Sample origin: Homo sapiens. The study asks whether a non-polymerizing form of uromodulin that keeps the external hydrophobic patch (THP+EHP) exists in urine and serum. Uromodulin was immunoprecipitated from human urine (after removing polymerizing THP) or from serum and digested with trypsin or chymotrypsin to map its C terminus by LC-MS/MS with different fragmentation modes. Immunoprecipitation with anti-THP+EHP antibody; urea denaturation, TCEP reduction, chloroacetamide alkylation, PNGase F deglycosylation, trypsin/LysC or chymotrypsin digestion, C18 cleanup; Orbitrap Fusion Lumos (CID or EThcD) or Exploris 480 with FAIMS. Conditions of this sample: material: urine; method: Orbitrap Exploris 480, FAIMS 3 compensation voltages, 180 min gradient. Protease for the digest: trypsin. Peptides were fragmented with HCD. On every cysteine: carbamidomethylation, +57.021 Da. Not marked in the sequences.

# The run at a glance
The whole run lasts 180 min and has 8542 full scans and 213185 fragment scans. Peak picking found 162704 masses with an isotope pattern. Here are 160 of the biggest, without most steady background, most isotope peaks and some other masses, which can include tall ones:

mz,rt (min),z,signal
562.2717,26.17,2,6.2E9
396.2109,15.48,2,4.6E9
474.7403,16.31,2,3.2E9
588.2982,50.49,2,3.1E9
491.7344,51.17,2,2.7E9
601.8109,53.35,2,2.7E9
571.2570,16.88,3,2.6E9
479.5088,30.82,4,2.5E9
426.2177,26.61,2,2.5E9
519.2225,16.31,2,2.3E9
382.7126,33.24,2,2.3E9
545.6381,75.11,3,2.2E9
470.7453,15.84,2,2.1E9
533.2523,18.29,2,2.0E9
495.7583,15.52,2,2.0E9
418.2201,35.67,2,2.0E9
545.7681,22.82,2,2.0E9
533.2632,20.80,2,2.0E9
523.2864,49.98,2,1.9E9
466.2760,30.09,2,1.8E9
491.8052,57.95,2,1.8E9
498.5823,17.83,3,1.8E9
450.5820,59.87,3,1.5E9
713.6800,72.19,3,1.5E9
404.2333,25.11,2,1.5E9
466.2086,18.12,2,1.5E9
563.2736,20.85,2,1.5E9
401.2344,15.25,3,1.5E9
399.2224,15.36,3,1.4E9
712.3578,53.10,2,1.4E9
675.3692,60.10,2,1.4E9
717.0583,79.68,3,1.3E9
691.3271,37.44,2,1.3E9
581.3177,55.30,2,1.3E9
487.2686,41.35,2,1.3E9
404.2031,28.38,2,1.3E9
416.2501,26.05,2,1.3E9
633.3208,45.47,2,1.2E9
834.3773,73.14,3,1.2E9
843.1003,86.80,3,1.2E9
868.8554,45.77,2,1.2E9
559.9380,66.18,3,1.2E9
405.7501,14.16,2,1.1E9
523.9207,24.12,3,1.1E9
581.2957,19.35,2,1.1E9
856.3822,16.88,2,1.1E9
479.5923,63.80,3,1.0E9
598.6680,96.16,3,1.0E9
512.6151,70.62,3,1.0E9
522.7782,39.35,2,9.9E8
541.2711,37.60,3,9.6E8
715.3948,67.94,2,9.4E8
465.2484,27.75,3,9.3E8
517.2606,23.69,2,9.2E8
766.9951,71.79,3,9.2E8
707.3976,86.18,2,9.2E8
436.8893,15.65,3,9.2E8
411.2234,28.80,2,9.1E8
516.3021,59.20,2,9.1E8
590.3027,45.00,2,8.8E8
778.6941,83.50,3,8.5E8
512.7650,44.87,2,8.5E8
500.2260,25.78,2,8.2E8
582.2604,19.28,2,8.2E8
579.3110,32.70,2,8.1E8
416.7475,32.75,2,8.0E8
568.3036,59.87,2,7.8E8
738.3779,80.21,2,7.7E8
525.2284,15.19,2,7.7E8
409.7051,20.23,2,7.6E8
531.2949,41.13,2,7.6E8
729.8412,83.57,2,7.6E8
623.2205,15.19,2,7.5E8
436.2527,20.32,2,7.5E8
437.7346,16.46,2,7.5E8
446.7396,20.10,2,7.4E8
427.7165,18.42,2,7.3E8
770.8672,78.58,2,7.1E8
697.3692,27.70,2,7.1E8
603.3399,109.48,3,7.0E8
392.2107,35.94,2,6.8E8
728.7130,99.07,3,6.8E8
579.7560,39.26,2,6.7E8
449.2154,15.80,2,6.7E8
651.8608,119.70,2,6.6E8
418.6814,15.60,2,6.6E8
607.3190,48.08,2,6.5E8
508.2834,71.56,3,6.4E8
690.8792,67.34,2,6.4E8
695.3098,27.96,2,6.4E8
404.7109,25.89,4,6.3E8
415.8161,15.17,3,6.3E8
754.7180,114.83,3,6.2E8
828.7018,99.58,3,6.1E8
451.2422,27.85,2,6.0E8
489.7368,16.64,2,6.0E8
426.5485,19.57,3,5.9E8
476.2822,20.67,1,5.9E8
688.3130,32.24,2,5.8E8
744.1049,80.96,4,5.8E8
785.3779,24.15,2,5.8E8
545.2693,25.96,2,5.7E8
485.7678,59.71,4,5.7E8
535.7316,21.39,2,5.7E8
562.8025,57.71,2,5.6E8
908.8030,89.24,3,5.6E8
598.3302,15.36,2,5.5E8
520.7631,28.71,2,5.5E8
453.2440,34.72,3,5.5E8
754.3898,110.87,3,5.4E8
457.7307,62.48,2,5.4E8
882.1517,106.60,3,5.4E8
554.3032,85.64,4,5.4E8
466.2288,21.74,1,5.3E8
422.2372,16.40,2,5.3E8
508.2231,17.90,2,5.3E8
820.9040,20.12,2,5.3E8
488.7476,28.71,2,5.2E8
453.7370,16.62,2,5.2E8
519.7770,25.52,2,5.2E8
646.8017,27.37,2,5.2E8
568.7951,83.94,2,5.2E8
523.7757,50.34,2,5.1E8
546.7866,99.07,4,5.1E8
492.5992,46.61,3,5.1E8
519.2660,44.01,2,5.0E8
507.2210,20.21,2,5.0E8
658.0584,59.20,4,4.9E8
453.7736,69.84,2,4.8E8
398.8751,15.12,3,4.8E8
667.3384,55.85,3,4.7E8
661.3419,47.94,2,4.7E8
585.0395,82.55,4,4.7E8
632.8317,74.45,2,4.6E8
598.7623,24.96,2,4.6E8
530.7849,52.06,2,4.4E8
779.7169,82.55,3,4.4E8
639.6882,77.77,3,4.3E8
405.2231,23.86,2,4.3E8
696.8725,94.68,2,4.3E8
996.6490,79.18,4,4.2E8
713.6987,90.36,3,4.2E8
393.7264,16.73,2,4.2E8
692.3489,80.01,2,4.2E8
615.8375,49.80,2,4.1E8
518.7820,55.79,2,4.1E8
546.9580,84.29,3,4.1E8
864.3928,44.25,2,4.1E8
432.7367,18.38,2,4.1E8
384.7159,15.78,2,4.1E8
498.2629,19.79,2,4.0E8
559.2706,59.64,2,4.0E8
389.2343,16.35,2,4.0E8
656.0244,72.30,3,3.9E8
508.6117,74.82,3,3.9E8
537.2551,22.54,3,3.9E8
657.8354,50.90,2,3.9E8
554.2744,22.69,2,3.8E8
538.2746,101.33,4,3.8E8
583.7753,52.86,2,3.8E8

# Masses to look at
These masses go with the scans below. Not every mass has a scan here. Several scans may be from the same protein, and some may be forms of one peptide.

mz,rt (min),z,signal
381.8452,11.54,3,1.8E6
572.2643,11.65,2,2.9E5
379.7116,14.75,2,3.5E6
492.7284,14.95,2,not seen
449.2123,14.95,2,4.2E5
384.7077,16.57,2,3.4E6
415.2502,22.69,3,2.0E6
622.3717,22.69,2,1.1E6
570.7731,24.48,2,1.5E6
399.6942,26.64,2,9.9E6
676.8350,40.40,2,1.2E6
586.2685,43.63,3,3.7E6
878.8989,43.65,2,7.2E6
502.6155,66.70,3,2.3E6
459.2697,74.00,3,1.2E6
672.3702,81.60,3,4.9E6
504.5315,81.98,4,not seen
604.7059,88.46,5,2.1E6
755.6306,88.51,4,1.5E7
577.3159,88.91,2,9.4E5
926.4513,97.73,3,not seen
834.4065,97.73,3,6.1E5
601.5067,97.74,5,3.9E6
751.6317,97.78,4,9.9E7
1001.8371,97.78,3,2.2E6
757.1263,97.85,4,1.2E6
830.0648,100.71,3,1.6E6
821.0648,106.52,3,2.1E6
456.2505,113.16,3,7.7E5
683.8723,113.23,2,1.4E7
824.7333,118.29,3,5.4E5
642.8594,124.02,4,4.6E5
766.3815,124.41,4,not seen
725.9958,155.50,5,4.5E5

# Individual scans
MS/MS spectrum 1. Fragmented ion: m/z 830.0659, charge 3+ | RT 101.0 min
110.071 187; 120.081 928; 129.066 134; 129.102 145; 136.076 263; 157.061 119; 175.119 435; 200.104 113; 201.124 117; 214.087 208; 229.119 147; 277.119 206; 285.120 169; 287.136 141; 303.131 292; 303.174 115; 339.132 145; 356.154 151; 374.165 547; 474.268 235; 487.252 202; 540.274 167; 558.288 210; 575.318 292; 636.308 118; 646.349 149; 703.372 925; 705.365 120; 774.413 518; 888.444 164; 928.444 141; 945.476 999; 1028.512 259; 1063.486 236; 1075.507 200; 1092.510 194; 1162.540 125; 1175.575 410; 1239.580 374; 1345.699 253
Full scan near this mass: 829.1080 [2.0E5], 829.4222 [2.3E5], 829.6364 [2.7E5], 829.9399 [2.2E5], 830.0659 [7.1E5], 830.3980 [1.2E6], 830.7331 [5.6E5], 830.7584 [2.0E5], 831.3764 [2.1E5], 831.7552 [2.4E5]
Assigned peaks:
| m/z | ion |
|---|---|
| 175.119 | y1 |
| 474.268 | y4 |
| 575.318 | y5 |
| 646.349 | y6 |
| 703.372 | y7 |
| 774.413 | y8 |
| 888.444 | y9 |
| 945.476 | y10 |
| 1092.510 | y11 |
| 1239.580 | y12 |
| 303.131 | b3 |
| 374.165 | b4 |
| 487.252 | b5 |
| 558.288 | b6 |
| 705.365 | b7 |
| 287.136 | y2-NH3 |
| 928.444 | y10-NH3 |
| 1028.512 | y11-CH4SO |
| 1175.575 | y12-CH4SO |
| 157.061 | b2-H2O |
| 285.120 | b3-H2O |
| 356.154 | b4-H2O |
| 540.274 | b6-H2O |
| 129.066 | internal AG |
| 200.104 | internal QA |
| 277.119 | internal FE |
| 120.081 | imm F |
Best candidate: SSQALAFESSAGIFM(ox)GNAGATGLER
Confidence: 0.99

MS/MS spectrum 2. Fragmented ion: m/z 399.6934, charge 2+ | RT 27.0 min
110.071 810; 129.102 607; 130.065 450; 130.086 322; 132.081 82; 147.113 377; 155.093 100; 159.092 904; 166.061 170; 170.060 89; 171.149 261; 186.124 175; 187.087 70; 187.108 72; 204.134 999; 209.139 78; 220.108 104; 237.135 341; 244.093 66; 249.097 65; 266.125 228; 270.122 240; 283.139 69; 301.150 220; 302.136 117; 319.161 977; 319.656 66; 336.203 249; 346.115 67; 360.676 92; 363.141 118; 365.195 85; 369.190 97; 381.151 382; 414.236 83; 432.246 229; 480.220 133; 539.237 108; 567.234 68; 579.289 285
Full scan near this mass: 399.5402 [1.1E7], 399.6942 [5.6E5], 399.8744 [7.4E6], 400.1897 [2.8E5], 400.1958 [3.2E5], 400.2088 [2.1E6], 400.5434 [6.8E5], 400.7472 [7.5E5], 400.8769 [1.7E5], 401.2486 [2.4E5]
Assigned peaks:
| m/z | ion |
|---|---|
| 147.113 | y1 |
| 204.134 | y2 |
| 319.161 | y3 |
| 186.124 | b2 |
| 129.102 | y1-H2O |
| 130.086 | y1-NH3 |
| 187.108 | y2-NH3 |
| 301.150 | y3-H2O |
| 302.136 | y3-NH3 |
Best candidate: KGFM(ox)DGK
Confidence: 0.95

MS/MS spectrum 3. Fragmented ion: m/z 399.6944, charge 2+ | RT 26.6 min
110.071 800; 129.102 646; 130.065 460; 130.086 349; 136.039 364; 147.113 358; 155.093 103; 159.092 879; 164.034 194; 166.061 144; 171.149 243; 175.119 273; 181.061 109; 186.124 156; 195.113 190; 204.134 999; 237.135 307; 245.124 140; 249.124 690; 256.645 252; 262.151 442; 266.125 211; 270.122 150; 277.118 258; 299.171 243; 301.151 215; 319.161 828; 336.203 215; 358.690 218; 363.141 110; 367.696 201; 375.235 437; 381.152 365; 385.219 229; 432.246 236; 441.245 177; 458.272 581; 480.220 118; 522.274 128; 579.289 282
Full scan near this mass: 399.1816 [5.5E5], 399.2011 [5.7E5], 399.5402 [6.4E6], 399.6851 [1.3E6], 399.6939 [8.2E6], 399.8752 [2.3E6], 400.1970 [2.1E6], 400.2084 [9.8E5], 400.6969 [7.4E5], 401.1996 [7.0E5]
The same precursor as scan 2 and at about the same time. Shared peaks include scan 2's b2, y1, y2 and y3.
Assigned peaks:
| m/z | ion |
|---|---|
| 147.113 | y1 |
| 204.134 | y2 |
| 319.161 | y3 |
| 186.124 | b2 |
| 129.102 | y1-H2O |
| 130.086 | y1-NH3 |
| 301.151 | y3-H2O |
| 367.696 | precursor-CH4SO++ |
Best candidate: KGFM(ox)DGK
Confidence: 0.95

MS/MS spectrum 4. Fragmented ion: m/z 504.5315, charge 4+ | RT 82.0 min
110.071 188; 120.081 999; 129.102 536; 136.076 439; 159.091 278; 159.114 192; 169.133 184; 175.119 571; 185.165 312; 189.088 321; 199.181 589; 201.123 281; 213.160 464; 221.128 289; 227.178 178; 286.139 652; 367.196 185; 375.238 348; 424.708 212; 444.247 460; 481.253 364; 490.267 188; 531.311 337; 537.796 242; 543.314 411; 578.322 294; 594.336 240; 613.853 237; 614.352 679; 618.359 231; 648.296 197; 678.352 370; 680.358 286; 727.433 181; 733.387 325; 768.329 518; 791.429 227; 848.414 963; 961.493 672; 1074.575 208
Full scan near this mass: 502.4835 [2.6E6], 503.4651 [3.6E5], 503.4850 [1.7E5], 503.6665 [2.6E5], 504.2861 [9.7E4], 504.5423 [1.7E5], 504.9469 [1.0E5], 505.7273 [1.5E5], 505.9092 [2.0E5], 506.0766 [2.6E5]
Assigned peaks:
| m/z | ion |
|---|---|
| 175.119 | y1 |
| 375.238 | y3 |
| 490.267 | y4 |
| 618.359 | y5 |
| 733.387 | y6 |
| 367.196 | y6++ |
| 848.414 | y7 |
| 424.708 | y7++ |
| 961.493 | y8 |
| 481.253 | y8++ |
| 1074.575 | y9 |
| 537.796 | y9++ |
| 594.336 | y10++ |
| 680.358 | y12++ |
| 444.247 | b4 |
| 543.314 | b5 |
| 286.139 | internal LGD |
Best candidate: DKTVVLGDLLIDDKDTVR
Confidence: 0.99

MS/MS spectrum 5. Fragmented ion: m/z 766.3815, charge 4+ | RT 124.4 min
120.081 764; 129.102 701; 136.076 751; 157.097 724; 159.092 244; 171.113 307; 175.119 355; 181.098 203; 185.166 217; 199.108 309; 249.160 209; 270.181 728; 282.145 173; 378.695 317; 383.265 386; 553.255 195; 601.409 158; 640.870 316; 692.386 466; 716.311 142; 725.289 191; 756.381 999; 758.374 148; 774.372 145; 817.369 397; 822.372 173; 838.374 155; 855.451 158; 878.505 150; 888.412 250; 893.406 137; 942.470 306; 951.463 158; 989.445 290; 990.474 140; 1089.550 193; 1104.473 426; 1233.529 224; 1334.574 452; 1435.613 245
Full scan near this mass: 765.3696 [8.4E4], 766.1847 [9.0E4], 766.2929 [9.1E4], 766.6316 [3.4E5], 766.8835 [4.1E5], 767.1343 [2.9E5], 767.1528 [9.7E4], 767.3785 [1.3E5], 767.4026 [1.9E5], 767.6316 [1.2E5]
Assigned peaks:
| m/z | ion |
|---|---|
| 175.119 | y1 |
| 756.381 | y6 |
| 378.695 | y6++ |
| 855.451 | y7 |
| 1089.550 | y9 |
| 157.097 | b1 |
| 270.181 | b2 |
| 383.265 | b3 |
| 692.386 | y6-CH4SO |
| 129.102 | a1 |
| 120.081 | imm F |
| 136.076 | imm Y |
Best candidate: (carb)-IILYYTEPGSHVSQEAAAFSVPVM(ox)THR
Confidence: 0.40

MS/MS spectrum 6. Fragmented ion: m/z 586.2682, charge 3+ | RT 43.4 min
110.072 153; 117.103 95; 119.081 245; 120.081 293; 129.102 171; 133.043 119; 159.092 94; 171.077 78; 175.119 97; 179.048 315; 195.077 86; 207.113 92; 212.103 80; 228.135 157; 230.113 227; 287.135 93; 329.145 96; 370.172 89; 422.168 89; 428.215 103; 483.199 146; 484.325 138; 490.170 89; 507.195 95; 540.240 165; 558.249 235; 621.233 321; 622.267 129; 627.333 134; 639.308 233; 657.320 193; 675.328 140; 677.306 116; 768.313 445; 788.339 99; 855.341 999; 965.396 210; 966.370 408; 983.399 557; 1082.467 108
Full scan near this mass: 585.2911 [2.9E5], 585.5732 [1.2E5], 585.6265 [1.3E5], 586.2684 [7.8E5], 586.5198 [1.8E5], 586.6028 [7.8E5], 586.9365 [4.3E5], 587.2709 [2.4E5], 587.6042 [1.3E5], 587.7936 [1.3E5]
Assigned peaks:
| m/z | ion |
|---|---|
| 179.048 | y1 |
| 507.195 | y4 |
| 768.313 | y6 |
| 855.341 | y7 |
| 983.399 | y8 |
| 1082.467 | y9 |
| 230.113 | b2 |
| 287.135 | b3 |
| 675.328 | b7 |
| 490.170 | y4-NH3 |
| 965.396 | y8-H2O |
| 966.370 | y8-NH3 |
| 483.199 | y8-H2O++ |
| 212.103 | b2-H2O |
| 370.172 | b4-H2O |
| 558.249 | b6-H2O |
| 657.320 | b7-H2O |
| 228.135 | internal VQ |
| 120.081 | imm F |
| 133.043 | imm C(cam) |
Best candidate: TQGTTSVVQSFNRGDC
Confidence: 0.99

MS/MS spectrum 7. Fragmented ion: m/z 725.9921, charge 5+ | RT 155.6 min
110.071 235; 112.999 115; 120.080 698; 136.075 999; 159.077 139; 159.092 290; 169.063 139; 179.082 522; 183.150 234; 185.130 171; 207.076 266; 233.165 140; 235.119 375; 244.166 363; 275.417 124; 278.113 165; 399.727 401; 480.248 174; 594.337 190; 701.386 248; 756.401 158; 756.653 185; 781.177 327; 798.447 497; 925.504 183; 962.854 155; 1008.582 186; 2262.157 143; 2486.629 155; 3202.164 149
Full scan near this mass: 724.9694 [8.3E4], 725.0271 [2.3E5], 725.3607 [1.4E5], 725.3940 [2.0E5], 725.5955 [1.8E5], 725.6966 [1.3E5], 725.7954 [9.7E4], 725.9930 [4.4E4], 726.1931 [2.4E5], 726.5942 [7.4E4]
Assigned peaks:
| m/z | ion |
|---|---|
| 701.386 | y7 |
| 798.447 | y8 |
| 399.727 | y8++ |
| 1008.582 | y10 |
| 925.504 | y26+++ |
| 185.130 | b2 |
| 159.077 | internal AS |
| 120.080 | imm F |
| 136.075 | imm Y |
Best candidate: ALRPDLADKVASVYEAPGFFLDLEPIPGALDAVR
Confidence: 0.60

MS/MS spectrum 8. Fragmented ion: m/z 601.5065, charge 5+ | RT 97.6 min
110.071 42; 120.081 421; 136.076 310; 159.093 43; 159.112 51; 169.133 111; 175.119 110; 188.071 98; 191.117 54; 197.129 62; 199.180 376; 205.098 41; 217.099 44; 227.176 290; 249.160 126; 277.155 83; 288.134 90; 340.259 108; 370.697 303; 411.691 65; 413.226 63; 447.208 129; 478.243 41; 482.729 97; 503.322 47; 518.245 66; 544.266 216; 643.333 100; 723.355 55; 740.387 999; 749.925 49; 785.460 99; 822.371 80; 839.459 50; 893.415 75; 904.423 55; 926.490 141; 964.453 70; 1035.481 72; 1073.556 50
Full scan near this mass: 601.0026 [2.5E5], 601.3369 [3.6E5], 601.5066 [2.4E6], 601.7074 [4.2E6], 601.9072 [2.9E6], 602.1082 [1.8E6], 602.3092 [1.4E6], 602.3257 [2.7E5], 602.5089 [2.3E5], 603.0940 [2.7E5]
Assigned peaks:
| m/z | ion |
|---|---|
| 175.119 | y1 |
| 413.226 | y3 |
| 544.266 | y4 |
| 643.333 | y5 |
| 740.387 | y6 |
| 370.697 | y6++ |
| 839.459 | y7 |
| 926.490 | y8 |
| 1073.556 | y9 |
| 227.176 | b2 |
| 340.259 | b3 |
| 503.322 | b4 |
| 723.355 | y6-NH3 |
| 199.180 | a2 |
| 169.133 | internal VP-CO |
| 197.129 | internal VP |
| 249.160 | internal LY-CO |
| 277.155 | internal LY |
| 478.243 | internal PGSHV |
| 110.071 | imm H |
| 120.081 | imm F |
| 136.076 | imm Y |
Best candidate: IILYYTEPGSHVSQEAAAFSVPVMTHR
Confidence: 0.90

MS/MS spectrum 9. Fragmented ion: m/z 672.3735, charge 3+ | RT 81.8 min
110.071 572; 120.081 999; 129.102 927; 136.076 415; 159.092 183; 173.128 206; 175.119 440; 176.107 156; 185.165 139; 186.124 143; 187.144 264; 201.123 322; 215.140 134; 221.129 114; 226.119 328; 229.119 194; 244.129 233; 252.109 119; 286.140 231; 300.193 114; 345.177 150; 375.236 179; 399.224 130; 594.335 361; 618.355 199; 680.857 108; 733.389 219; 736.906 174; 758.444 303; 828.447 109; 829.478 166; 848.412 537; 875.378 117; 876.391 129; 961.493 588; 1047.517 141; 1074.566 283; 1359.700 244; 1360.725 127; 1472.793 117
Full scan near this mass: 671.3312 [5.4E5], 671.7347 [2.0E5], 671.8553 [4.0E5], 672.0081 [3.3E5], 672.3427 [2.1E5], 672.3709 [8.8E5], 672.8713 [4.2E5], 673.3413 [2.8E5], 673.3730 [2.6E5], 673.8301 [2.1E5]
Same neutral mass as scan 4, at another charge and at about the same time. Shared peaks include that scan's y1, y3, y5, y6, y7, y8, y9 and y10++.
Assigned peaks:
| m/z | ion |
|---|---|
| 175.119 | y1 |
| 375.236 | y3 |
| 618.355 | y5 |
| 733.389 | y6 |
| 848.412 | y7 |
| 961.493 | y8 |
| 1074.566 | y9 |
| 594.335 | y10++ |
| 1359.700 | y12 |
| 1472.793 | y13 |
| 736.906 | y13++ |
| 244.129 | b2 |
| 345.177 | b3 |
| 828.447 | b8 |
| 226.119 | b2-H2O |
| 286.140 | internal LGD |
| 300.193 | internal TVV |
| 399.224 | internal LGDL |
Best candidate: DKTVVLGDLLIDDKDTVR
Confidence: 0.98

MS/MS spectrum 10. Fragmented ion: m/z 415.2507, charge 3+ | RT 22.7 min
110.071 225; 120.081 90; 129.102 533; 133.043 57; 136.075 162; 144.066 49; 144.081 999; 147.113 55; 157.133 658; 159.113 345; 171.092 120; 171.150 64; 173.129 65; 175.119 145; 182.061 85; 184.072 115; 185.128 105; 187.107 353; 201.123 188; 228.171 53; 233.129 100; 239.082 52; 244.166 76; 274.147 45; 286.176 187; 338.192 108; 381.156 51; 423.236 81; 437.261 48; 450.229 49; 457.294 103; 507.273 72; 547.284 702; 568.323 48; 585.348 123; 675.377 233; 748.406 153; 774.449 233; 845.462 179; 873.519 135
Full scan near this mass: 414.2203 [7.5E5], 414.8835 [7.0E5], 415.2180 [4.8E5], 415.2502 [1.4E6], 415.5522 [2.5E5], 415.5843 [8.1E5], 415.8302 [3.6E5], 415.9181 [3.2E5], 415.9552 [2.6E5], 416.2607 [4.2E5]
Assigned peaks:
| m/z | ion |
|---|---|
| 175.119 | y1 |
| 450.229 | y4 |
| 547.284 | y5 |
| 274.147 | y5++ |
| 675.377 | y6 |
| 338.192 | y6++ |
| 774.449 | y7 |
| 873.519 | y8 |
| 437.261 | y8++ |
| 185.128 | b2 |
| 157.133 | a2 |
| 244.166 | a3 |
| 286.176 | internal SVV |
Best candidate: AISVVVKPSSTR
Confidence: 0.99

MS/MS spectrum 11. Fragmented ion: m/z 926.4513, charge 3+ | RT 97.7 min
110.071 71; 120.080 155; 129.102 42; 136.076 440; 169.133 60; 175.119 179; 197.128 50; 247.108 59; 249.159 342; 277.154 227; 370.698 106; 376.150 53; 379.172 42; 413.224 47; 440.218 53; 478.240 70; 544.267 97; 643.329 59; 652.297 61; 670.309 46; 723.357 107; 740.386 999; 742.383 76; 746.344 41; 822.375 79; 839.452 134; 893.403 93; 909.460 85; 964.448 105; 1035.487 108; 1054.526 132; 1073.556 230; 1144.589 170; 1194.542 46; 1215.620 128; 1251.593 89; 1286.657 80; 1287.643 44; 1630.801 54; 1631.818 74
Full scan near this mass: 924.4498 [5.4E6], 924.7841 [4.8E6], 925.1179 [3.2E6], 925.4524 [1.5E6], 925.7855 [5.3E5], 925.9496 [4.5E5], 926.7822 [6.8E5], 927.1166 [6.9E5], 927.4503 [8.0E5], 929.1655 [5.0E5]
Compared with scan 8, the neutral mass is about 226.16 Da lighter. The peaks in common include scan 8's y1, y3, y4, y5, y6, y6++, y7 and y9. Shifted by that mass: scan 8's b4 to 277.154 (b2 here).
Assigned peaks:
| m/z | ion |
|---|---|
| 175.119 | y1 |
| 413.224 | y3 |
| 544.267 | y4 |
| 643.329 | y5 |
| 740.386 | y6 |
| 370.698 | y6++ |
| 839.452 | y7 |
| 1073.556 | y9 |
| 1144.589 | y10 |
| 1215.620 | y11 |
| 1286.657 | y12 |
| 1630.801 | y15 |
| 1054.526 | y20++ |
| 277.154 | b2 |
| 440.218 | b3 |
| 670.309 | b5 |
| 746.344 | b13++ |
| 723.357 | y6-NH3 |
| 909.460 | y8-NH3 |
| 652.297 | b5-H2O |
| 893.403 | b8-H2O |
| 249.159 | a2 |
| 169.133 | internal VP-CO |
| 197.128 | internal VP |
| 379.172 | internal PGSH |
| 478.240 | internal PGSHV |
| 110.071 | imm H |
| 120.080 | imm F |
| 136.076 | imm Y |
| 1631.818 | y15 M+1 |
Best candidate: LYYTEPGSHVSQEAAAFSVPVMTHR
Confidence: 0.99

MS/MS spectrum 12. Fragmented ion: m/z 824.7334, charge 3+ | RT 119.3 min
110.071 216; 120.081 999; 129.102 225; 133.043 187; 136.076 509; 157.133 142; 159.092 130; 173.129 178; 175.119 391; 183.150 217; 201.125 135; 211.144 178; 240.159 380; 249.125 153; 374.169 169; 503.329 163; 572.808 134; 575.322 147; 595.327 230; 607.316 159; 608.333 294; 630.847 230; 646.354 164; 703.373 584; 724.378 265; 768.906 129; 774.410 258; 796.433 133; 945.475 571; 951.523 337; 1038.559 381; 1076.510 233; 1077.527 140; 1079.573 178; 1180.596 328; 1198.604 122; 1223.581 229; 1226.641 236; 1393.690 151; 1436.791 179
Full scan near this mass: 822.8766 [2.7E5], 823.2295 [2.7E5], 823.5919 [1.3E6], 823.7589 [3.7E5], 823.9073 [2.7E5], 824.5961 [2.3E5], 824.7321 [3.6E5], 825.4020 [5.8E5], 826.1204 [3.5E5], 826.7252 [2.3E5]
Against scan 1, this peptide measures about 16.00 Da lighter. Recurring here: scan 1's b4, y1, y5, y6, y7, y8 and y10. Moved by the same mass: that scan's y11 to 1076.510, y12 to 1223.581.
Assigned peaks:
| m/z | ion |
|---|---|
| 175.119 | y1 |
| 575.322 | y5 |
| 646.354 | y6 |
| 703.373 | y7 |
| 774.410 | y8 |
| 945.475 | y10 |
| 1076.510 | y11 |
| 1223.581 | y12 |
| 1393.690 | y14 |
| 374.169 | b4 |
| 120.081 | imm F |
Best candidate: SSQALAFESSAGIFMGNAGATGLER
Confidence: 0.90

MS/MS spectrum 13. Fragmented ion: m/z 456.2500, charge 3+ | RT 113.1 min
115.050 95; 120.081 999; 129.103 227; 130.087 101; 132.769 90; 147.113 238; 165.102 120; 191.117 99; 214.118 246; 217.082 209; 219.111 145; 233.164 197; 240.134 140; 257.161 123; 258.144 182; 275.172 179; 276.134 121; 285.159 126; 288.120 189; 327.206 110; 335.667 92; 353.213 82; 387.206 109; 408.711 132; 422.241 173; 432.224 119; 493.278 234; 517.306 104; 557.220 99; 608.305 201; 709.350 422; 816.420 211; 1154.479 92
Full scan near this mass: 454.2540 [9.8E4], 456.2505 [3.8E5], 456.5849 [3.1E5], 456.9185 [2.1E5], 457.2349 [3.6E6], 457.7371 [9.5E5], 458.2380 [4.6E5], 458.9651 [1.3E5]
Assigned peaks:
| m/z | ion |
|---|---|
| 147.113 | y1 |
| 275.172 | y2 |
| 422.241 | y3 |
| 493.278 | y4 |
| 608.305 | y5 |
| 709.350 | y6 |
| 115.050 | b2 |
| 214.118 | b3 |
| 327.206 | b4 |
| 129.103 | y1-H2O |
| 130.087 | y1-NH3 |
| 257.161 | y2-H2O |
| 258.144 | y2-NH3 |
| 217.082 | internal TD |
| 276.134 | internal FQ |
| 288.120 | internal TDA |
| 120.081 | imm F |
Best candidate: GGVLFAITDAFQK
Confidence: 0.99

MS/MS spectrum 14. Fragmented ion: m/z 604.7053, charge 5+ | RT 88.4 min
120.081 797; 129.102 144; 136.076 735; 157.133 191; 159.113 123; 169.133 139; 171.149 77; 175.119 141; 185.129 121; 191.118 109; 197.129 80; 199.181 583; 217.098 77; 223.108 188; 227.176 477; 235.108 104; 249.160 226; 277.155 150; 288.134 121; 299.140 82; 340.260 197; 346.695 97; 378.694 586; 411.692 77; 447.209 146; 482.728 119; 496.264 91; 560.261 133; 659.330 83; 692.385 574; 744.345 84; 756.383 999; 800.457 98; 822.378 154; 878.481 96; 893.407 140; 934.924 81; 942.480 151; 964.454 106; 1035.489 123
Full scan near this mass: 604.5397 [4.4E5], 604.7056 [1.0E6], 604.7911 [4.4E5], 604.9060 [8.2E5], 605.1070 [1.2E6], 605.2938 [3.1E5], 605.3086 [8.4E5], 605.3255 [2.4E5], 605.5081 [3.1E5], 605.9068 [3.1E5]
Relative to scan 8, this peptide measures about 15.99 Da heavier. Recurring here: scan 8's b2, b3 and y1. Shifted by that mass, divided by the ion's charge: that scan's y4 to 560.261, y5 to 659.330, y6 to 756.383, y6++ to 378.694, y8 to 942.480.
Assigned peaks:
| m/z | ion |
|---|---|
| 175.119 | y1 |
| 560.261 | y4 |
| 659.330 | y5 |
| 756.383 | y6 |
| 378.694 | y6++ |
| 942.480 | y8 |
| 227.176 | b2 |
| 340.260 | b3 |
| 496.264 | y4-CH4SO |
| 692.385 | y6-CH4SO |
| 346.695 | y6-CH4SO++ |
| 878.481 | y8-CH4SO |
| 199.181 | a2 |
| 169.133 | internal VP-CO |
| 197.129 | internal VP |
| 217.098 | internal FS-H2O |
| 235.108 | internal FS |
| 249.160 | internal LY-CO |
| 277.155 | internal LY |
| 120.081 | imm F |
| 136.076 | imm Y |
Best candidate: IILYYTEPGSHVSQEAAAFSVPVM(ox)THR
Confidence: 0.90

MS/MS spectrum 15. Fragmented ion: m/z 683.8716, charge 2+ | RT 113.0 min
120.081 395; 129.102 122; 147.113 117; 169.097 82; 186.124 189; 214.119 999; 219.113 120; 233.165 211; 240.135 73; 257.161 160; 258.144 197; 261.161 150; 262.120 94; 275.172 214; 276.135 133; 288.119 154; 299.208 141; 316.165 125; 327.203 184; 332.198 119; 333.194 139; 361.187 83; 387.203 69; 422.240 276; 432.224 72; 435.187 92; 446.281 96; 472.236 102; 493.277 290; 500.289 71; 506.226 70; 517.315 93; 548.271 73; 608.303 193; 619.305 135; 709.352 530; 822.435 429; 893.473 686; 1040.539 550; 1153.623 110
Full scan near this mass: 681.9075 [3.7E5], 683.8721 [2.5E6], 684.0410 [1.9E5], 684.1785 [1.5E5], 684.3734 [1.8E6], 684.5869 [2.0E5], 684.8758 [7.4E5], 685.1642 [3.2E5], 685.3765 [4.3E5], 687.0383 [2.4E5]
The same neutral mass as scan 13, at another charge and at about the same time. Recurring here: that scan's b3, b4, y1, y2, y3, y4, y5 and y6.
Assigned peaks:
| m/z | ion |
|---|---|
| 147.113 | y1 |
| 275.172 | y2 |
| 422.240 | y3 |
| 493.277 | y4 |
| 608.303 | y5 |
| 709.352 | y6 |
| 822.435 | y7 |
| 893.473 | y8 |
| 1040.539 | y9 |
| 1153.623 | y10 |
| 214.119 | b3 |
| 327.203 | b4 |
| 129.102 | y1-H2O |
| 257.161 | y2-H2O |
| 258.144 | y2-NH3 |
| 186.124 | a3 |
| 299.208 | a4 |
| 219.113 | internal FA |
| 233.165 | internal LF-CO |
| 261.161 | internal LF |
| 276.135 | internal FQ |
| 288.119 | internal TDA |
| 332.198 | internal LFA |
| 435.187 | internal TDAF |
| 120.081 | imm F |
Best candidate: GGVLFAITDAFQK
Confidence: 0.99

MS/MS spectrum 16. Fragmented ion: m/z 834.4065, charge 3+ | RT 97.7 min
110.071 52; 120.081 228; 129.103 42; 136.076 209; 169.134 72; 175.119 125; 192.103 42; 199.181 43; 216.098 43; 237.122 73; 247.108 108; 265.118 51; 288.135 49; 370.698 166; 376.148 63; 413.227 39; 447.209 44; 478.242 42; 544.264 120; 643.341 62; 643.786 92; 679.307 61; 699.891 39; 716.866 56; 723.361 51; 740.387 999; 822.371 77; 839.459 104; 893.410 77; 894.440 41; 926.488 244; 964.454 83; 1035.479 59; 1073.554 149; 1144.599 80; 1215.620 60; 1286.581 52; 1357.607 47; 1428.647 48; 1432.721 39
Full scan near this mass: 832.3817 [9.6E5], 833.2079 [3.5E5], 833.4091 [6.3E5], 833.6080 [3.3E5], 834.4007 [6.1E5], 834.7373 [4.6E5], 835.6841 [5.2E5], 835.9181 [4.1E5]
Against scan 11, this peptide measures about 276.13 Da lighter. Recurring here: that scan's y4, y5, y6, y6++, y7, y9, y10 and y11.
Assigned peaks:
| m/z | ion |
|---|---|
| 175.119 | y1 |
| 413.227 | y3 |
| 544.264 | y4 |
| 643.341 | y5 |
| 740.387 | y6 |
| 370.698 | y6++ |
| 839.459 | y7 |
| 926.488 | y8 |
| 1073.554 | y9 |
| 1144.599 | y10 |
| 1215.620 | y11 |
| 265.118 | b2 |
| 1286.581 | b12 |
| 643.786 | b12++ |
| 1357.607 | b13 |
| 679.307 | b13++ |
| 1428.647 | b14 |
| 723.361 | y6-NH3 |
| 247.108 | b2-H2O |
| 376.148 | b3-H2O |
| 237.122 | a2 |
| 216.098 | internal SQ |
| 478.242 | internal PGSHV |
| 110.071 | imm H |
| 120.081 | imm F |
| 136.076 | imm Y |
Best candidate: YTEPGSHVSQEAAAFSVPVMTHR
Confidence: 0.90

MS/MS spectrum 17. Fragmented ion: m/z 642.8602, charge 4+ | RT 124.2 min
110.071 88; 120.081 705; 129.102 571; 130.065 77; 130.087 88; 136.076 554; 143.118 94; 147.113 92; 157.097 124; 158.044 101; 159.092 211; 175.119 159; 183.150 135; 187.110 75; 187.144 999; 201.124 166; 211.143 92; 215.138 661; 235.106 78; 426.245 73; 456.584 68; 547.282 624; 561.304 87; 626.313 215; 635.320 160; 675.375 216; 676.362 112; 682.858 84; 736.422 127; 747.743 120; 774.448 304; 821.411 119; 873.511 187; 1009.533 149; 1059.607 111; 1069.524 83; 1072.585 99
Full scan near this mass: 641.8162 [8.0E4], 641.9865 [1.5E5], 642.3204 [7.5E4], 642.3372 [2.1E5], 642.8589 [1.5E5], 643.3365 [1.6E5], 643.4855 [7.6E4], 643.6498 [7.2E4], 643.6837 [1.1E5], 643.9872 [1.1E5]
Compared with scan 10, this peptide measures about 1324.68 Da heavier. The peaks in common include that scan's y1, y5, y6, y7 and y8.
Assigned peaks:
| m/z | ion |
|---|---|
| 175.119 | y1 |
| 547.282 | y5 |
| 675.375 | y6 |
| 774.448 | y7 |
| 873.511 | y8 |
| 1059.607 | y10 |
| 1072.585 | y19++ |
| 747.743 | y20+++ |
| 215.138 | b2 |
| 187.144 | a2 |
| 183.150 | internal IP-CO |
| 201.124 | internal IS |
| 211.143 | internal IP |
| 120.081 | imm F |
Best candidate: TLIPSTFFRDFAISVVVKPSSTR
Confidence: 0.90

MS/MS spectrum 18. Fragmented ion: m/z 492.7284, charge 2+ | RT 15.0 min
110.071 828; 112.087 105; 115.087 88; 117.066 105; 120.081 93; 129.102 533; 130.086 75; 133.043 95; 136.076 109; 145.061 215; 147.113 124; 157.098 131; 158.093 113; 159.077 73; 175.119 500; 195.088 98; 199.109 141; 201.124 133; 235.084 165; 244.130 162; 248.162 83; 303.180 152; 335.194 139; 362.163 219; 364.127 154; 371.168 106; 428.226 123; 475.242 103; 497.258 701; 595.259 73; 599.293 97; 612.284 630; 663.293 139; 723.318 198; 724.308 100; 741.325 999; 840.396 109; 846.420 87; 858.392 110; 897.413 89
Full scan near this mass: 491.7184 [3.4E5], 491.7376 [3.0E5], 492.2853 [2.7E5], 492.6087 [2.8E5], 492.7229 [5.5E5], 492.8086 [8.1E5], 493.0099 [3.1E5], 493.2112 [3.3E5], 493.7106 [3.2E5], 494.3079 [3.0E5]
Assigned peaks:
| m/z | ion |
|---|---|
| 175.119 | y1 |
| 303.180 | y2 |
| 497.258 | y4 |
| 612.284 | y5 |
| 741.325 | y6 |
| 371.168 | y6++ |
| 840.396 | y7 |
| 897.413 | y8 |
| 145.061 | b2 |
| 244.130 | b3 |
| 158.093 | y1-NH3 |
| 595.259 | y5-NH3 |
| 723.318 | y6-H2O |
| 724.308 | y6-NH3 |
| 362.163 | y6-H2O++ |
| 117.066 | a2 |
| 129.102 | internal GV-CO |
| 157.098 | internal GV |
| 195.088 | internal GH |
| 110.071 | imm H |
| 112.087 | imm R-NH3 |
Best candidate: SGVEDGHQR
Confidence: 0.99

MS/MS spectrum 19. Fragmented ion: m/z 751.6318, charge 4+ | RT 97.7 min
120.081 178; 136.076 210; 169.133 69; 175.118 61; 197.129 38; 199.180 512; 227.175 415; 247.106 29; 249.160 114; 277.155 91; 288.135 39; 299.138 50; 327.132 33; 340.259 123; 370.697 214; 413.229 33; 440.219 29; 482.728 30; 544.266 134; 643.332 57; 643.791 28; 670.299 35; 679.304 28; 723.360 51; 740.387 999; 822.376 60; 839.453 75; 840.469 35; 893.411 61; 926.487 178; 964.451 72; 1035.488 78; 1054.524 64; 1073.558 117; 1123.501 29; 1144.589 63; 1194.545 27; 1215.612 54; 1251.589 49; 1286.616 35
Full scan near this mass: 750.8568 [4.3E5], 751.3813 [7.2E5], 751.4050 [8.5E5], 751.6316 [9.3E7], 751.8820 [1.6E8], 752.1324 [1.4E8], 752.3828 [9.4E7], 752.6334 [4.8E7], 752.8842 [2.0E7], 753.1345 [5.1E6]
Same neutral mass as scan 8, in a different charge state and at about the same time. Recurring here: scan 8's y3, y4, y5, y6, y6++, y7, y8 and y9.
Assigned peaks:
| m/z | ion |
|---|---|
| 175.118 | y1 |
| 413.229 | y3 |
| 544.266 | y4 |
| 643.332 | y5 |
| 740.387 | y6 |
| 370.697 | y6++ |
| 839.453 | y7 |
| 926.487 | y8 |
| 1073.558 | y9 |
| 1144.589 | y10 |
| 1054.524 | y20++ |
| 227.175 | b2 |
| 340.259 | b3 |
| 723.360 | y6-NH3 |
| 199.180 | a2 |
| 169.133 | internal VP-CO |
| 197.129 | internal VP |
| 249.160 | internal LY-CO |
| 277.155 | internal LY |
| 299.138 | internal YY-CO |
| 327.132 | internal YY |
| 440.219 | internal LYY |
| 120.081 | imm F |
| 136.076 | imm Y |
Best candidate: IILYYTEPGSHVSQEAAAFSVPVMTHR
Confidence: 0.99

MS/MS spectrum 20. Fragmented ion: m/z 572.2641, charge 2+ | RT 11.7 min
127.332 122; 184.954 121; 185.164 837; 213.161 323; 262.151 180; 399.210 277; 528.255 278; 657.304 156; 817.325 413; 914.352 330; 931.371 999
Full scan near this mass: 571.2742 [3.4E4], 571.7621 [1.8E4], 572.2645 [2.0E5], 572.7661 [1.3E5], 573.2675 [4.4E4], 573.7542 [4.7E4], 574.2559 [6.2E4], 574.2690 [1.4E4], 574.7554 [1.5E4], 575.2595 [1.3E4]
Assigned peaks:
| m/z | ion |
|---|---|
| 262.151 | y2 |
| 399.210 | y3 |
| 528.255 | y4 |
| 657.304 | y5 |
| 817.325 | y6 |
| 931.371 | y7 |
| 213.161 | b2 |
| 914.352 | y7-NH3 |
| 185.164 | a2 |
Best candidate: LVNCEEHSR
Confidence: 0.99

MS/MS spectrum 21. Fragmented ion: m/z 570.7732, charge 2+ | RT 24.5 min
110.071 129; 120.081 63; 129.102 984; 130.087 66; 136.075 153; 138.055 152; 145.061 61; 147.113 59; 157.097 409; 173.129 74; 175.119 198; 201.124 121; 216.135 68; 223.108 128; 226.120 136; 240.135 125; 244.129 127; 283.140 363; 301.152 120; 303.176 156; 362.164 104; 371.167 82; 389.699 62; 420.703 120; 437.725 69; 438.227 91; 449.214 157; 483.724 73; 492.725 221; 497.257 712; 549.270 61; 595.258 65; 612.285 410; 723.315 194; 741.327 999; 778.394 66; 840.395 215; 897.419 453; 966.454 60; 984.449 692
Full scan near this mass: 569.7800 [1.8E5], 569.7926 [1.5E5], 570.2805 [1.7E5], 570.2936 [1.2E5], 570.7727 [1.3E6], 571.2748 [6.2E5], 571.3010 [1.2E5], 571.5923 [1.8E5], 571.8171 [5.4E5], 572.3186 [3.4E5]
Compared with scan 18, the neutral mass is about 156.09 Da heavier. Recurring here: that scan's y1, y2, y4, y5, y6, y6++, y7 and y8. Moved by the same mass: scan 18's b2 to 301.152 (b3 here).
Assigned peaks:
| m/z | ion |
|---|---|
| 175.119 | y1 |
| 303.176 | y2 |
| 497.257 | y4 |
| 612.285 | y5 |
| 741.327 | y6 |
| 371.167 | y6++ |
| 840.395 | y7 |
| 420.703 | y7++ |
| 897.419 | y8 |
| 449.214 | y8++ |
| 984.449 | y9 |
| 492.725 | y9++ |
| 157.097 | b1 |
| 244.129 | b2 |
| 301.152 | b3 |
| 595.258 | y5-NH3 |
| 723.315 | y6-H2O |
| 362.164 | y6-H2O++ |
| 226.120 | b2-H2O |
| 283.140 | b3-H2O |
| 129.102 | a1 |
| 216.135 | a2 |
| 145.061 | internal SG |
| 110.071 | imm H |
Best candidate: (carb)-LSGVEDGHQR
Confidence: 0.90

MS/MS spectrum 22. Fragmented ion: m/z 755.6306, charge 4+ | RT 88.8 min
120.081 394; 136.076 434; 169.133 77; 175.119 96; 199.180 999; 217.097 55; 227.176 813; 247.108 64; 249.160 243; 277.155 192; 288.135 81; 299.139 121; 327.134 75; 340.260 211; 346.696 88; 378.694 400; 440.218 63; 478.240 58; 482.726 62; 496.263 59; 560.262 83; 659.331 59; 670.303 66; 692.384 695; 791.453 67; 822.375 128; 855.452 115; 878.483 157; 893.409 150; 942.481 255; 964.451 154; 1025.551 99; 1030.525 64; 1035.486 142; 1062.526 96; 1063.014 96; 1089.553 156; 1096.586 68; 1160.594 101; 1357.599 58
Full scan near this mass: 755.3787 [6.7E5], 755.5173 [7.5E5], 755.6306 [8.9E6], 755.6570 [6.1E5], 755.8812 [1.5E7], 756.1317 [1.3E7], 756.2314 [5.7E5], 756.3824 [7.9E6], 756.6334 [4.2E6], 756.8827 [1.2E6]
Same neutral mass as scan 14, in a different charge state and at about the same time. Shared peaks include scan 14's b2, b3, y1, y4, y5, y6++ and y8.
Assigned peaks:
| m/z | ion |
|---|---|
| 175.119 | y1 |
| 560.262 | y4 |
| 659.331 | y5 |
| 378.694 | y6++ |
| 855.452 | y7 |
| 942.481 | y8 |
| 1089.553 | y9 |
| 1160.594 | y10 |
| 1062.526 | y20++ |
| 227.176 | b2 |
| 340.260 | b3 |
| 496.263 | y4-CH4SO |
| 692.384 | y6-CH4SO |
| 346.696 | y6-CH4SO++ |
| 791.453 | y7-CH4SO |
| 878.483 | y8-CH4SO |
| 1025.551 | y9-CH4SO |
| 1096.586 | y10-CH4SO |
| 1030.525 | y20-CH4SO++ |
| 199.180 | a2 |
| 249.160 | internal LY-CO |
| 277.155 | internal LY |
| 299.139 | internal YY-CO |
| 327.134 | internal YY |
| 440.218 | internal LYY |
| 478.240 | internal PGSHV |
| 120.081 | imm F |
| 136.076 | imm Y |
Best candidate: IILYYTEPGSHVSQEAAAFSVPVM(ox)THR
Confidence: 0.90

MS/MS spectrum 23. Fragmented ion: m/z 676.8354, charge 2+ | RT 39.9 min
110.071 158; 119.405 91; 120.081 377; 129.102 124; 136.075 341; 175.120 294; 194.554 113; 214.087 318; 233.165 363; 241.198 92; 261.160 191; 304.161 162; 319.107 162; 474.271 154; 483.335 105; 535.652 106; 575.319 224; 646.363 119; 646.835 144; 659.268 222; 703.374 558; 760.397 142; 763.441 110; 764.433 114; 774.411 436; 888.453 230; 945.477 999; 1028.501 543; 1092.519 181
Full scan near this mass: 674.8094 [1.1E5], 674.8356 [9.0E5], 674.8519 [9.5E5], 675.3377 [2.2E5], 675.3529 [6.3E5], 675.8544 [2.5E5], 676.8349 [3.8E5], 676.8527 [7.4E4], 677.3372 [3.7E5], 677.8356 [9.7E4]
Relative to scan 1, this peptide measures about 1135.52 Da lighter. Shared peaks include that scan's y4, y5, y6, y7, y8, y9, y10 and y11.
Assigned peaks:
| m/z | ion |
|---|---|
| 175.120 | y1 |
| 304.161 | y2 |
| 474.271 | y4 |
| 575.319 | y5 |
| 646.363 | y6 |
| 703.374 | y7 |
| 774.411 | y8 |
| 888.453 | y9 |
| 945.477 | y10 |
| 1092.519 | y11 |
| 261.160 | b2 |
| 233.165 | a2 |
| 319.107 | internal M(ox)GN |
| 120.081 | imm F |
Best candidate: IFM(ox)GNAGATGLER
Confidence: 0.99

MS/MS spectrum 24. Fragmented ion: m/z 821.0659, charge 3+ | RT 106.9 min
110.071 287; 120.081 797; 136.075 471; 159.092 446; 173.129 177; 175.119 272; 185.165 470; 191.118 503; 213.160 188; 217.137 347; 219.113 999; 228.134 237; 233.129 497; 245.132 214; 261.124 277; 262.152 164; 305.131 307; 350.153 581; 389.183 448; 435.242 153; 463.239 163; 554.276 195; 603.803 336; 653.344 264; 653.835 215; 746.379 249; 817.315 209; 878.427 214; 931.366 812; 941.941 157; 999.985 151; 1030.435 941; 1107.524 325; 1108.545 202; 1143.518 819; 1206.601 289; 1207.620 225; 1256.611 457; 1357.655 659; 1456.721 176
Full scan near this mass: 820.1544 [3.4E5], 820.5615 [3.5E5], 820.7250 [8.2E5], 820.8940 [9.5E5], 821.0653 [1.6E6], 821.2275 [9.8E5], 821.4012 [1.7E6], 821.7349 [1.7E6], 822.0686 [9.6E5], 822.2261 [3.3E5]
Compared with scan 20, the neutral mass is about 1317.66 Da heavier. Shared peaks include that scan's y2, y6 and y7.
Assigned peaks:
| m/z | ion |
|---|---|
| 175.119 | y1 |
| 262.152 | y2 |
| 817.315 | y6 |
| 931.366 | y7 |
| 1030.435 | y8 |
| 1143.518 | y9 |
| 1256.611 | y10 |
| 1357.655 | y11 |
| 1456.721 | y12 |
| 999.985 | y17++ |
| 219.113 | b2 |
| 350.153 | b3 |
| 463.239 | b4 |
| 941.941 | y16-NH3++ |
| 191.118 | a2 |
| 435.242 | a4 |
| 185.165 | internal IV-CO |
| 213.160 | internal IV |
| 217.137 | internal MI-CO |
| 228.134 | internal VQ |
| 245.132 | internal MI |
| 110.071 | imm H |
| 120.081 | imm F |
Best candidate: FAMIVQGEEVTLLVNCEEHSR
Confidence: 0.99

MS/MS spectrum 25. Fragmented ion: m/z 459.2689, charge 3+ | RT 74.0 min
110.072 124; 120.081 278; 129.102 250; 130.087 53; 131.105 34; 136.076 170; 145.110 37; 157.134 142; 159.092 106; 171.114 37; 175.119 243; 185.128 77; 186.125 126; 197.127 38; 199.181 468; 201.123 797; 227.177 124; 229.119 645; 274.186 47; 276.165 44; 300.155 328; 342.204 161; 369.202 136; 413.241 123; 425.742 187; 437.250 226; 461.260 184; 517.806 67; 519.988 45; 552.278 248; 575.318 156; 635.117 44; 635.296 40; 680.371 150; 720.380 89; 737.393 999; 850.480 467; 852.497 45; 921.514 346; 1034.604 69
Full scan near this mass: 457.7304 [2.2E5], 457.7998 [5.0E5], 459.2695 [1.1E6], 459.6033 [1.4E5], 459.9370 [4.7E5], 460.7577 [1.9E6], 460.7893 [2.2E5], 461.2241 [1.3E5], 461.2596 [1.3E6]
Assigned peaks:
| m/z | ion |
|---|---|
| 175.119 | y1 |
| 274.186 | y2 |
| 437.250 | y3 |
| 552.278 | y4 |
| 680.371 | y5 |
| 737.393 | y6 |
| 369.202 | y6++ |
| 850.480 | y7 |
| 425.742 | y7++ |
| 921.514 | y8 |
| 461.260 | y8++ |
| 1034.604 | y9 |
| 517.806 | y9++ |
| 575.318 | y10++ |
| 227.177 | b2 |
| 342.204 | b3 |
| 199.181 | a2 |
| 157.134 | internal LA-CO |
| 171.114 | internal LG |
| 185.128 | internal LA |
| 186.125 | internal GK |
| 201.123 | internal LD-CO |
| 229.119 | internal LD |
| 300.155 | internal DLA |
| 413.241 | internal LDLA |
| 136.076 | imm Y |
Best candidate: LLDLALGKDYVR
Confidence: 0.99

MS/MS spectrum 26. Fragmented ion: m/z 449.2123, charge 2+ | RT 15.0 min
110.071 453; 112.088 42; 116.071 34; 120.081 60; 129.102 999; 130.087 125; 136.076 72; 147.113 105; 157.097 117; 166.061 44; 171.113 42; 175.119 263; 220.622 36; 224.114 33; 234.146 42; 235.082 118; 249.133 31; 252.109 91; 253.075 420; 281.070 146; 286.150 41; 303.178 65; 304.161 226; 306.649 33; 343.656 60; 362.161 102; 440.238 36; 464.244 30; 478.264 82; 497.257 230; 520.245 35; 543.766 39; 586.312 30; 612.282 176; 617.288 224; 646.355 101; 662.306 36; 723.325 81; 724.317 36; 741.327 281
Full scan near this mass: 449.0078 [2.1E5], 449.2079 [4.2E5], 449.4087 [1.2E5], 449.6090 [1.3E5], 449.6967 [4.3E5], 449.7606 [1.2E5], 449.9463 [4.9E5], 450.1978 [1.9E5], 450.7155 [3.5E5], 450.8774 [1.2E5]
Relative to scan 18, the neutral mass is about 87.03 Da lighter. Recurring here: that scan's y1, y2, y4, y5 and y6. Moved by the same mass: scan 18's b3 to 157.097 (b2 here).
Assigned peaks:
| m/z | ion |
|---|---|
| 175.119 | y1 |
| 303.178 | y2 |
| 440.238 | y3 |
| 497.257 | y4 |
| 249.133 | y4++ |
| 612.282 | y5 |
| 306.649 | y5++ |
| 741.327 | y6 |
| 157.097 | b2 |
| 362.161 | b7++ |
| 286.150 | y2-NH3 |
| 723.325 | y6-H2O |
| 129.102 | a2 |
| 110.071 | imm H |
| 112.088 | imm R-NH3 |
Best candidate: GVEDGHQR
Confidence: 0.99

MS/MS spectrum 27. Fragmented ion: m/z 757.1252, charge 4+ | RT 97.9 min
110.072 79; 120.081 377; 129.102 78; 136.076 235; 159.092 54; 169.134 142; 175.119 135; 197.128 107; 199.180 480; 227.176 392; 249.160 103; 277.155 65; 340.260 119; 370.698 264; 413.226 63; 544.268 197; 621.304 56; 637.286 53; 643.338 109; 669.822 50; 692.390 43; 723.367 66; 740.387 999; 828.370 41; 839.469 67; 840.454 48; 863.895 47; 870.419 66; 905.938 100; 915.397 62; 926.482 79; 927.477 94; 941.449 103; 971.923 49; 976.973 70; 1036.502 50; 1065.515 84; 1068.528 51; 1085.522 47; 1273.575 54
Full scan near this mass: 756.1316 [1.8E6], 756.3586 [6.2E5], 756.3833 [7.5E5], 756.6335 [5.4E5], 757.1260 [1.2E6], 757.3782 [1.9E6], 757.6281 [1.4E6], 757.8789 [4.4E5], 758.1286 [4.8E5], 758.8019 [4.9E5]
Against scan 19, this peptide measures about 21.97 Da heavier. The peaks in common include that scan's b3, y1, y3, y4, y5, y6, y6++ and y8. Shifted by that mass, divided by the ion's charge: that scan's y20++ to 1065.515.
Assigned peaks:
| m/z | ion |
|---|---|
| 175.119 | y1 |
| 413.226 | y3 |
| 544.268 | y4 |
| 643.338 | y5 |
| 740.387 | y6 |
| 370.698 | y6++ |
| 926.482 | y8 |
| 1065.515 | y20++ |
| 227.176 | b2 |
| 340.260 | b3 |
| 870.419 | b15++ |
| 905.938 | b16++ |
| 941.449 | b17++ |
| 976.973 | b18++ |
| 723.367 | y6-NH3 |
| 1085.522 | b20-NH3++ |
| 199.180 | a2 |
| 169.134 | internal VP-CO |
| 197.128 | internal VP |
| 249.160 | internal LY-CO |
| 277.155 | internal LY |
| 110.072 | imm H |
| 120.081 | imm F |
| 136.076 | imm Y |
Best candidate: IILYYTEPGSHVSQEAAAFSVPVMTHR and a sodium ion in place of a proton (+21.982 Da), position not fixed by the fragments
Confidence: 0.90

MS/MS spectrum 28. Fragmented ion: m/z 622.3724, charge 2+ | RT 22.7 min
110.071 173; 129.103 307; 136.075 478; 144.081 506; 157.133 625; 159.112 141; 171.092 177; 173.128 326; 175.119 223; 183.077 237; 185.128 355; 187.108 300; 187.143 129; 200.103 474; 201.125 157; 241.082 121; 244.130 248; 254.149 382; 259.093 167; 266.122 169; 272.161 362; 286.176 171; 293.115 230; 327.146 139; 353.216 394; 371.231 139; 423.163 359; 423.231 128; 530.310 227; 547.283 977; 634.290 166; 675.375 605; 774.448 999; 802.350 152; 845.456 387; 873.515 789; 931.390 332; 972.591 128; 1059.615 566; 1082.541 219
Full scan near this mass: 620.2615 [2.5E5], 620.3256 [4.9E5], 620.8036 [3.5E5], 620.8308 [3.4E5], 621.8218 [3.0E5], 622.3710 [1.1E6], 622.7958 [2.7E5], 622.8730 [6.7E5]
The same neutral mass as scan 10, in a different charge state and at about the same time. Shared peaks include scan 10's b2, y1, y5, y6, y7 and y8.
Assigned peaks:
| m/z | ion |
|---|---|
| 175.119 | y1 |
| 547.283 | y5 |
| 675.375 | y6 |
| 774.448 | y7 |
| 873.515 | y8 |
| 972.591 | y9 |
| 1059.615 | y10 |
| 530.310 | y10++ |
| 185.128 | b2 |
| 272.161 | b3 |
| 371.231 | b4 |
| 254.149 | b3-H2O |
| 353.216 | b4-H2O |
| 157.133 | a2 |
| 159.112 | internal SV-CO |
| 173.128 | internal IS-CO |
| 187.108 | internal SV |
| 201.125 | internal IS |
| 286.176 | internal SVV |
Best candidate: AISVVVKPSSTR
Confidence: 0.99

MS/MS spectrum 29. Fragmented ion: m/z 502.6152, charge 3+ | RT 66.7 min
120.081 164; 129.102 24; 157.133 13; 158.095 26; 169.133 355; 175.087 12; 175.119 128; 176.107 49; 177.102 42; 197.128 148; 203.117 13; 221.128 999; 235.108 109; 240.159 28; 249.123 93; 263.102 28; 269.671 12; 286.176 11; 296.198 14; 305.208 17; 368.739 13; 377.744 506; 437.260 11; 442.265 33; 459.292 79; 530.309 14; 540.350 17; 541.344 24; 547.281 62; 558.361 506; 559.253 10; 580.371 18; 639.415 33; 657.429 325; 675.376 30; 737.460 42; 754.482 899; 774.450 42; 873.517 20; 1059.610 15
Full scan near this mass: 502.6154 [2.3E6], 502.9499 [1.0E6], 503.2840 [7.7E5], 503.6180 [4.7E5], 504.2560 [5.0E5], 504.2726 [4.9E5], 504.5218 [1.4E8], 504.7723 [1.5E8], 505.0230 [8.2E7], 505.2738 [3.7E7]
Against scan 10, this peptide measures about 262.09 Da heavier. Shared peaks include scan 10's y1, y5, y6, y7, y8 and y8++.
Assigned peaks:
| m/z | ion |
|---|---|
| 175.119 | y1 |
| 547.281 | y5 |
| 675.376 | y6 |
| 774.450 | y7 |
| 873.517 | y8 |
| 437.260 | y8++ |
| 1059.610 | y10 |
| 530.309 | y10++ |
| 263.102 | b2 |
| 235.108 | a2 |
| 120.081 | imm F |
Best candidate: DFAISVVVKPSSTR
Confidence: 0.90

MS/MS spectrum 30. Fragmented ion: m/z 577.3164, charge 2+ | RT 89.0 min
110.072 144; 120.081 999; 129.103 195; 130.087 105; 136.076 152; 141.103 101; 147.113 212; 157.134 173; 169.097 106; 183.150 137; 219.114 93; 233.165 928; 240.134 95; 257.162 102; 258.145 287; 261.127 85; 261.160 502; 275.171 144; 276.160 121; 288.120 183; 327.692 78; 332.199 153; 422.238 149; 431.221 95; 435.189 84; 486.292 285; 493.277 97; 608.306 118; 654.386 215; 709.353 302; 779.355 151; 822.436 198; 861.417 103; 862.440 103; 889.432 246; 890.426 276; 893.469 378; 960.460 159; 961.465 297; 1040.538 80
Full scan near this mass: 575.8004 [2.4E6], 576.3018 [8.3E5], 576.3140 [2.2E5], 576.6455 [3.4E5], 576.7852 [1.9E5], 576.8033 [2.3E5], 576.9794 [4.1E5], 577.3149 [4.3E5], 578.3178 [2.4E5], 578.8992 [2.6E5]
Against scan 13, the neutral mass is about 213.11 Da lighter. Shared peaks include that scan's y1, y2, y3, y4, y5 and y6.
Assigned peaks:
| m/z | ion |
|---|---|
| 147.113 | y1 |
| 275.171 | y2 |
| 422.238 | y3 |
| 493.277 | y4 |
| 608.306 | y5 |
| 709.353 | y6 |
| 822.436 | y7 |
| 893.469 | y8 |
| 1040.538 | y9 |
| 261.160 | b2 |
| 332.199 | b3 |
| 129.103 | y1-H2O |
| 130.087 | y1-NH3 |
| 257.162 | y2-H2O |
| 258.145 | y2-NH3 |
| 233.165 | a2 |
| 219.114 | internal FA |
| 288.120 | internal TDA |
| 435.189 | internal TDAF |
| 120.081 | imm F |
Best candidate: LFAITDAFQK
Confidence: 0.99

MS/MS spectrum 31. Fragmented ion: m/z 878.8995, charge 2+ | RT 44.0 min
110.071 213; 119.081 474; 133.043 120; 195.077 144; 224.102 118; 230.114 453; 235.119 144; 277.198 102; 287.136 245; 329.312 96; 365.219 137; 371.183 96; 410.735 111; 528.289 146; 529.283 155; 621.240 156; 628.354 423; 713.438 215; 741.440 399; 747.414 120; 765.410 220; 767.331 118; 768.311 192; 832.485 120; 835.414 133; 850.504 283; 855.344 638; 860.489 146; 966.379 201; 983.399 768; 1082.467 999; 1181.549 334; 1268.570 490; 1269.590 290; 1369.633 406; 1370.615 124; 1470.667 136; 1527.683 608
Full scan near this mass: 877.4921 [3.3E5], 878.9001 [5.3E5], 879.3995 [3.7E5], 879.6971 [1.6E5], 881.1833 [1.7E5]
The same neutral mass as scan 6, in a different charge state. Shared peaks include scan 6's b2, b3, y6, y7, y8 and y9.
Assigned peaks:
| m/z | ion |
|---|---|
| 621.240 | y5 |
| 768.311 | y6 |
| 855.344 | y7 |
| 983.399 | y8 |
| 1082.467 | y9 |
| 1181.549 | y10 |
| 1268.570 | y11 |
| 1369.633 | y12 |
| 1470.667 | y13 |
| 1527.683 | y14 |
| 230.114 | b2 |
| 287.136 | b3 |
| 966.379 | y8-NH3 |
| 133.043 | imm C(cam) |
Best candidate: TQGTTSVVQSFNRGDC
Confidence: 0.99

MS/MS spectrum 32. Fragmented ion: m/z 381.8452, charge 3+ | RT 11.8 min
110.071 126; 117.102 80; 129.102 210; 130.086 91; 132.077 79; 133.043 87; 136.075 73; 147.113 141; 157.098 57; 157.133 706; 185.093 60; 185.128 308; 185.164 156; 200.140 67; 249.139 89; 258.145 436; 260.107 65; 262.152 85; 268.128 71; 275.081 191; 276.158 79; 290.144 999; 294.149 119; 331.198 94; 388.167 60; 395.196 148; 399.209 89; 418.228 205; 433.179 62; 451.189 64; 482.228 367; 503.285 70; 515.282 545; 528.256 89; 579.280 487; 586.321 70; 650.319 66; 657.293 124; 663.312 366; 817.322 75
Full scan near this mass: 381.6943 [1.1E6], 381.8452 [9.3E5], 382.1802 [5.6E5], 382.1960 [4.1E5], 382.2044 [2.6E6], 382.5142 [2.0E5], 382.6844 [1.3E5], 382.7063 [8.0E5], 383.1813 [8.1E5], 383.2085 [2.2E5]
Same neutral mass as scan 20, in a different charge state and at about the same time. The peaks in common include scan 20's y2, y3, y4, y5 and y6.
Assigned peaks:
| m/z | ion |
|---|---|
| 262.152 | y2 |
| 399.209 | y3 |
| 528.256 | y4 |
| 657.293 | y5 |
| 817.322 | y6 |
| 433.179 | b7-NH3++ |
| 185.164 | a2 |
| 110.071 | imm H |
| 133.043 | imm C(cam) |
Best candidate: LVNCEEHSR
Confidence: 0.90

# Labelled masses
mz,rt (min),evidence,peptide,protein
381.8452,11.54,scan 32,LVNCEEHSR,COL15A1
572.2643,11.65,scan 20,LVNCEEHSR,COL15A1
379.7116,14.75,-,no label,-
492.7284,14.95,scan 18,SGVEDGHQR,COL15A1
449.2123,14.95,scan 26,GVEDGHQR,COL15A1
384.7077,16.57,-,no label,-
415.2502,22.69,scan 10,AISVVVKPSSTR,COL15A1
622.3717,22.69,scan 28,AISVVVKPSSTR,COL15A1
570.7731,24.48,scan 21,(carb)-LSGVEDGHQR,COL15A1
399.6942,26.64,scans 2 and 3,KGFM(ox)DGK,MYH9 (or a close relative)
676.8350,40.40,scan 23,IFM(ox)GNAGATGLER,COL15A1
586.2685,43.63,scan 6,TQGTTSVVQSFNRGDC,-
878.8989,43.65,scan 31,TQGTTSVVQSFNRGDC,-
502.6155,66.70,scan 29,DFAISVVVKPSSTR,COL15A1
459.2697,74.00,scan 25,LLDLALGKDYVR,AMY1A
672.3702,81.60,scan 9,DKTVVLGDLLIDDKDTVR,NT5C
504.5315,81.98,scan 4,DKTVVLGDLLIDDKDTVR,NT5C
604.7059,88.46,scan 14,IILYYTEPGSHVSQEAAAFSVPVM(ox)THR,COL15A1
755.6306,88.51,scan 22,IILYYTEPGSHVSQEAAAFSVPVM(ox)THR,COL15A1
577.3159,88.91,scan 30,LFAITDAFQK,COL15A1
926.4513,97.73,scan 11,LYYTEPGSHVSQEAAAFSVPVMTHR,COL15A1
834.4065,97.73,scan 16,YTEPGSHVSQEAAAFSVPVMTHR,COL15A1
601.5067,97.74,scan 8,IILYYTEPGSHVSQEAAAFSVPVMTHR,COL15A1
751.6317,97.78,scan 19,IILYYTEPGSHVSQEAAAFSVPVMTHR,COL15A1
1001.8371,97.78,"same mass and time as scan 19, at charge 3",IILYYTEPGSHVSQEAAAFSVPVMTHR,COL15A1
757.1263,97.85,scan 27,"IILYYTEPGSHVSQEAAAFSVPVMTHR plus a sodium ion in place of a proton (+21.982 Da), site not determined",COL15A1
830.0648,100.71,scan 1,SSQALAFESSAGIFM(ox)GNAGATGLER,COL15A1
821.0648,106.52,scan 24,FAMIVQGEEVTLLVNCEEHSR,COL15A1
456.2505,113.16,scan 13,GGVLFAITDAFQK,COL15A1
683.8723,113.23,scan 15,GGVLFAITDAFQK,COL15A1
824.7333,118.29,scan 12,SSQALAFESSAGIFMGNAGATGLER,COL15A1
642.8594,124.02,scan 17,TLIPSTFFRDFAISVVVKPSSTR,COL15A1
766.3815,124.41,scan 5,(carb)-IILYYTEPGSHVSQEAAAFSVPVM(ox)THR (only a guess),"COL15A1, if the peptide is right"
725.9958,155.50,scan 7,ALRPDLADKVASVYEAPGFFLDLEPIPGALDAVR (uncertain),"NT5C, if the peptide is right"

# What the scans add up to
- Scans 1, 8, 10, 11, 12, 13, 14, 15, 16, 17, 18, 19, 20, 21, 22, 23, 24, 26, 27, 28, 29, 30 and 32: 15 peptides of Collagen alpha-1(XV) chain (COL15A1, P39059). These scans cover residues 81-116, 124-160, 164-184 and 190-214 of its 1388 residues. Scan 5 may belong here too.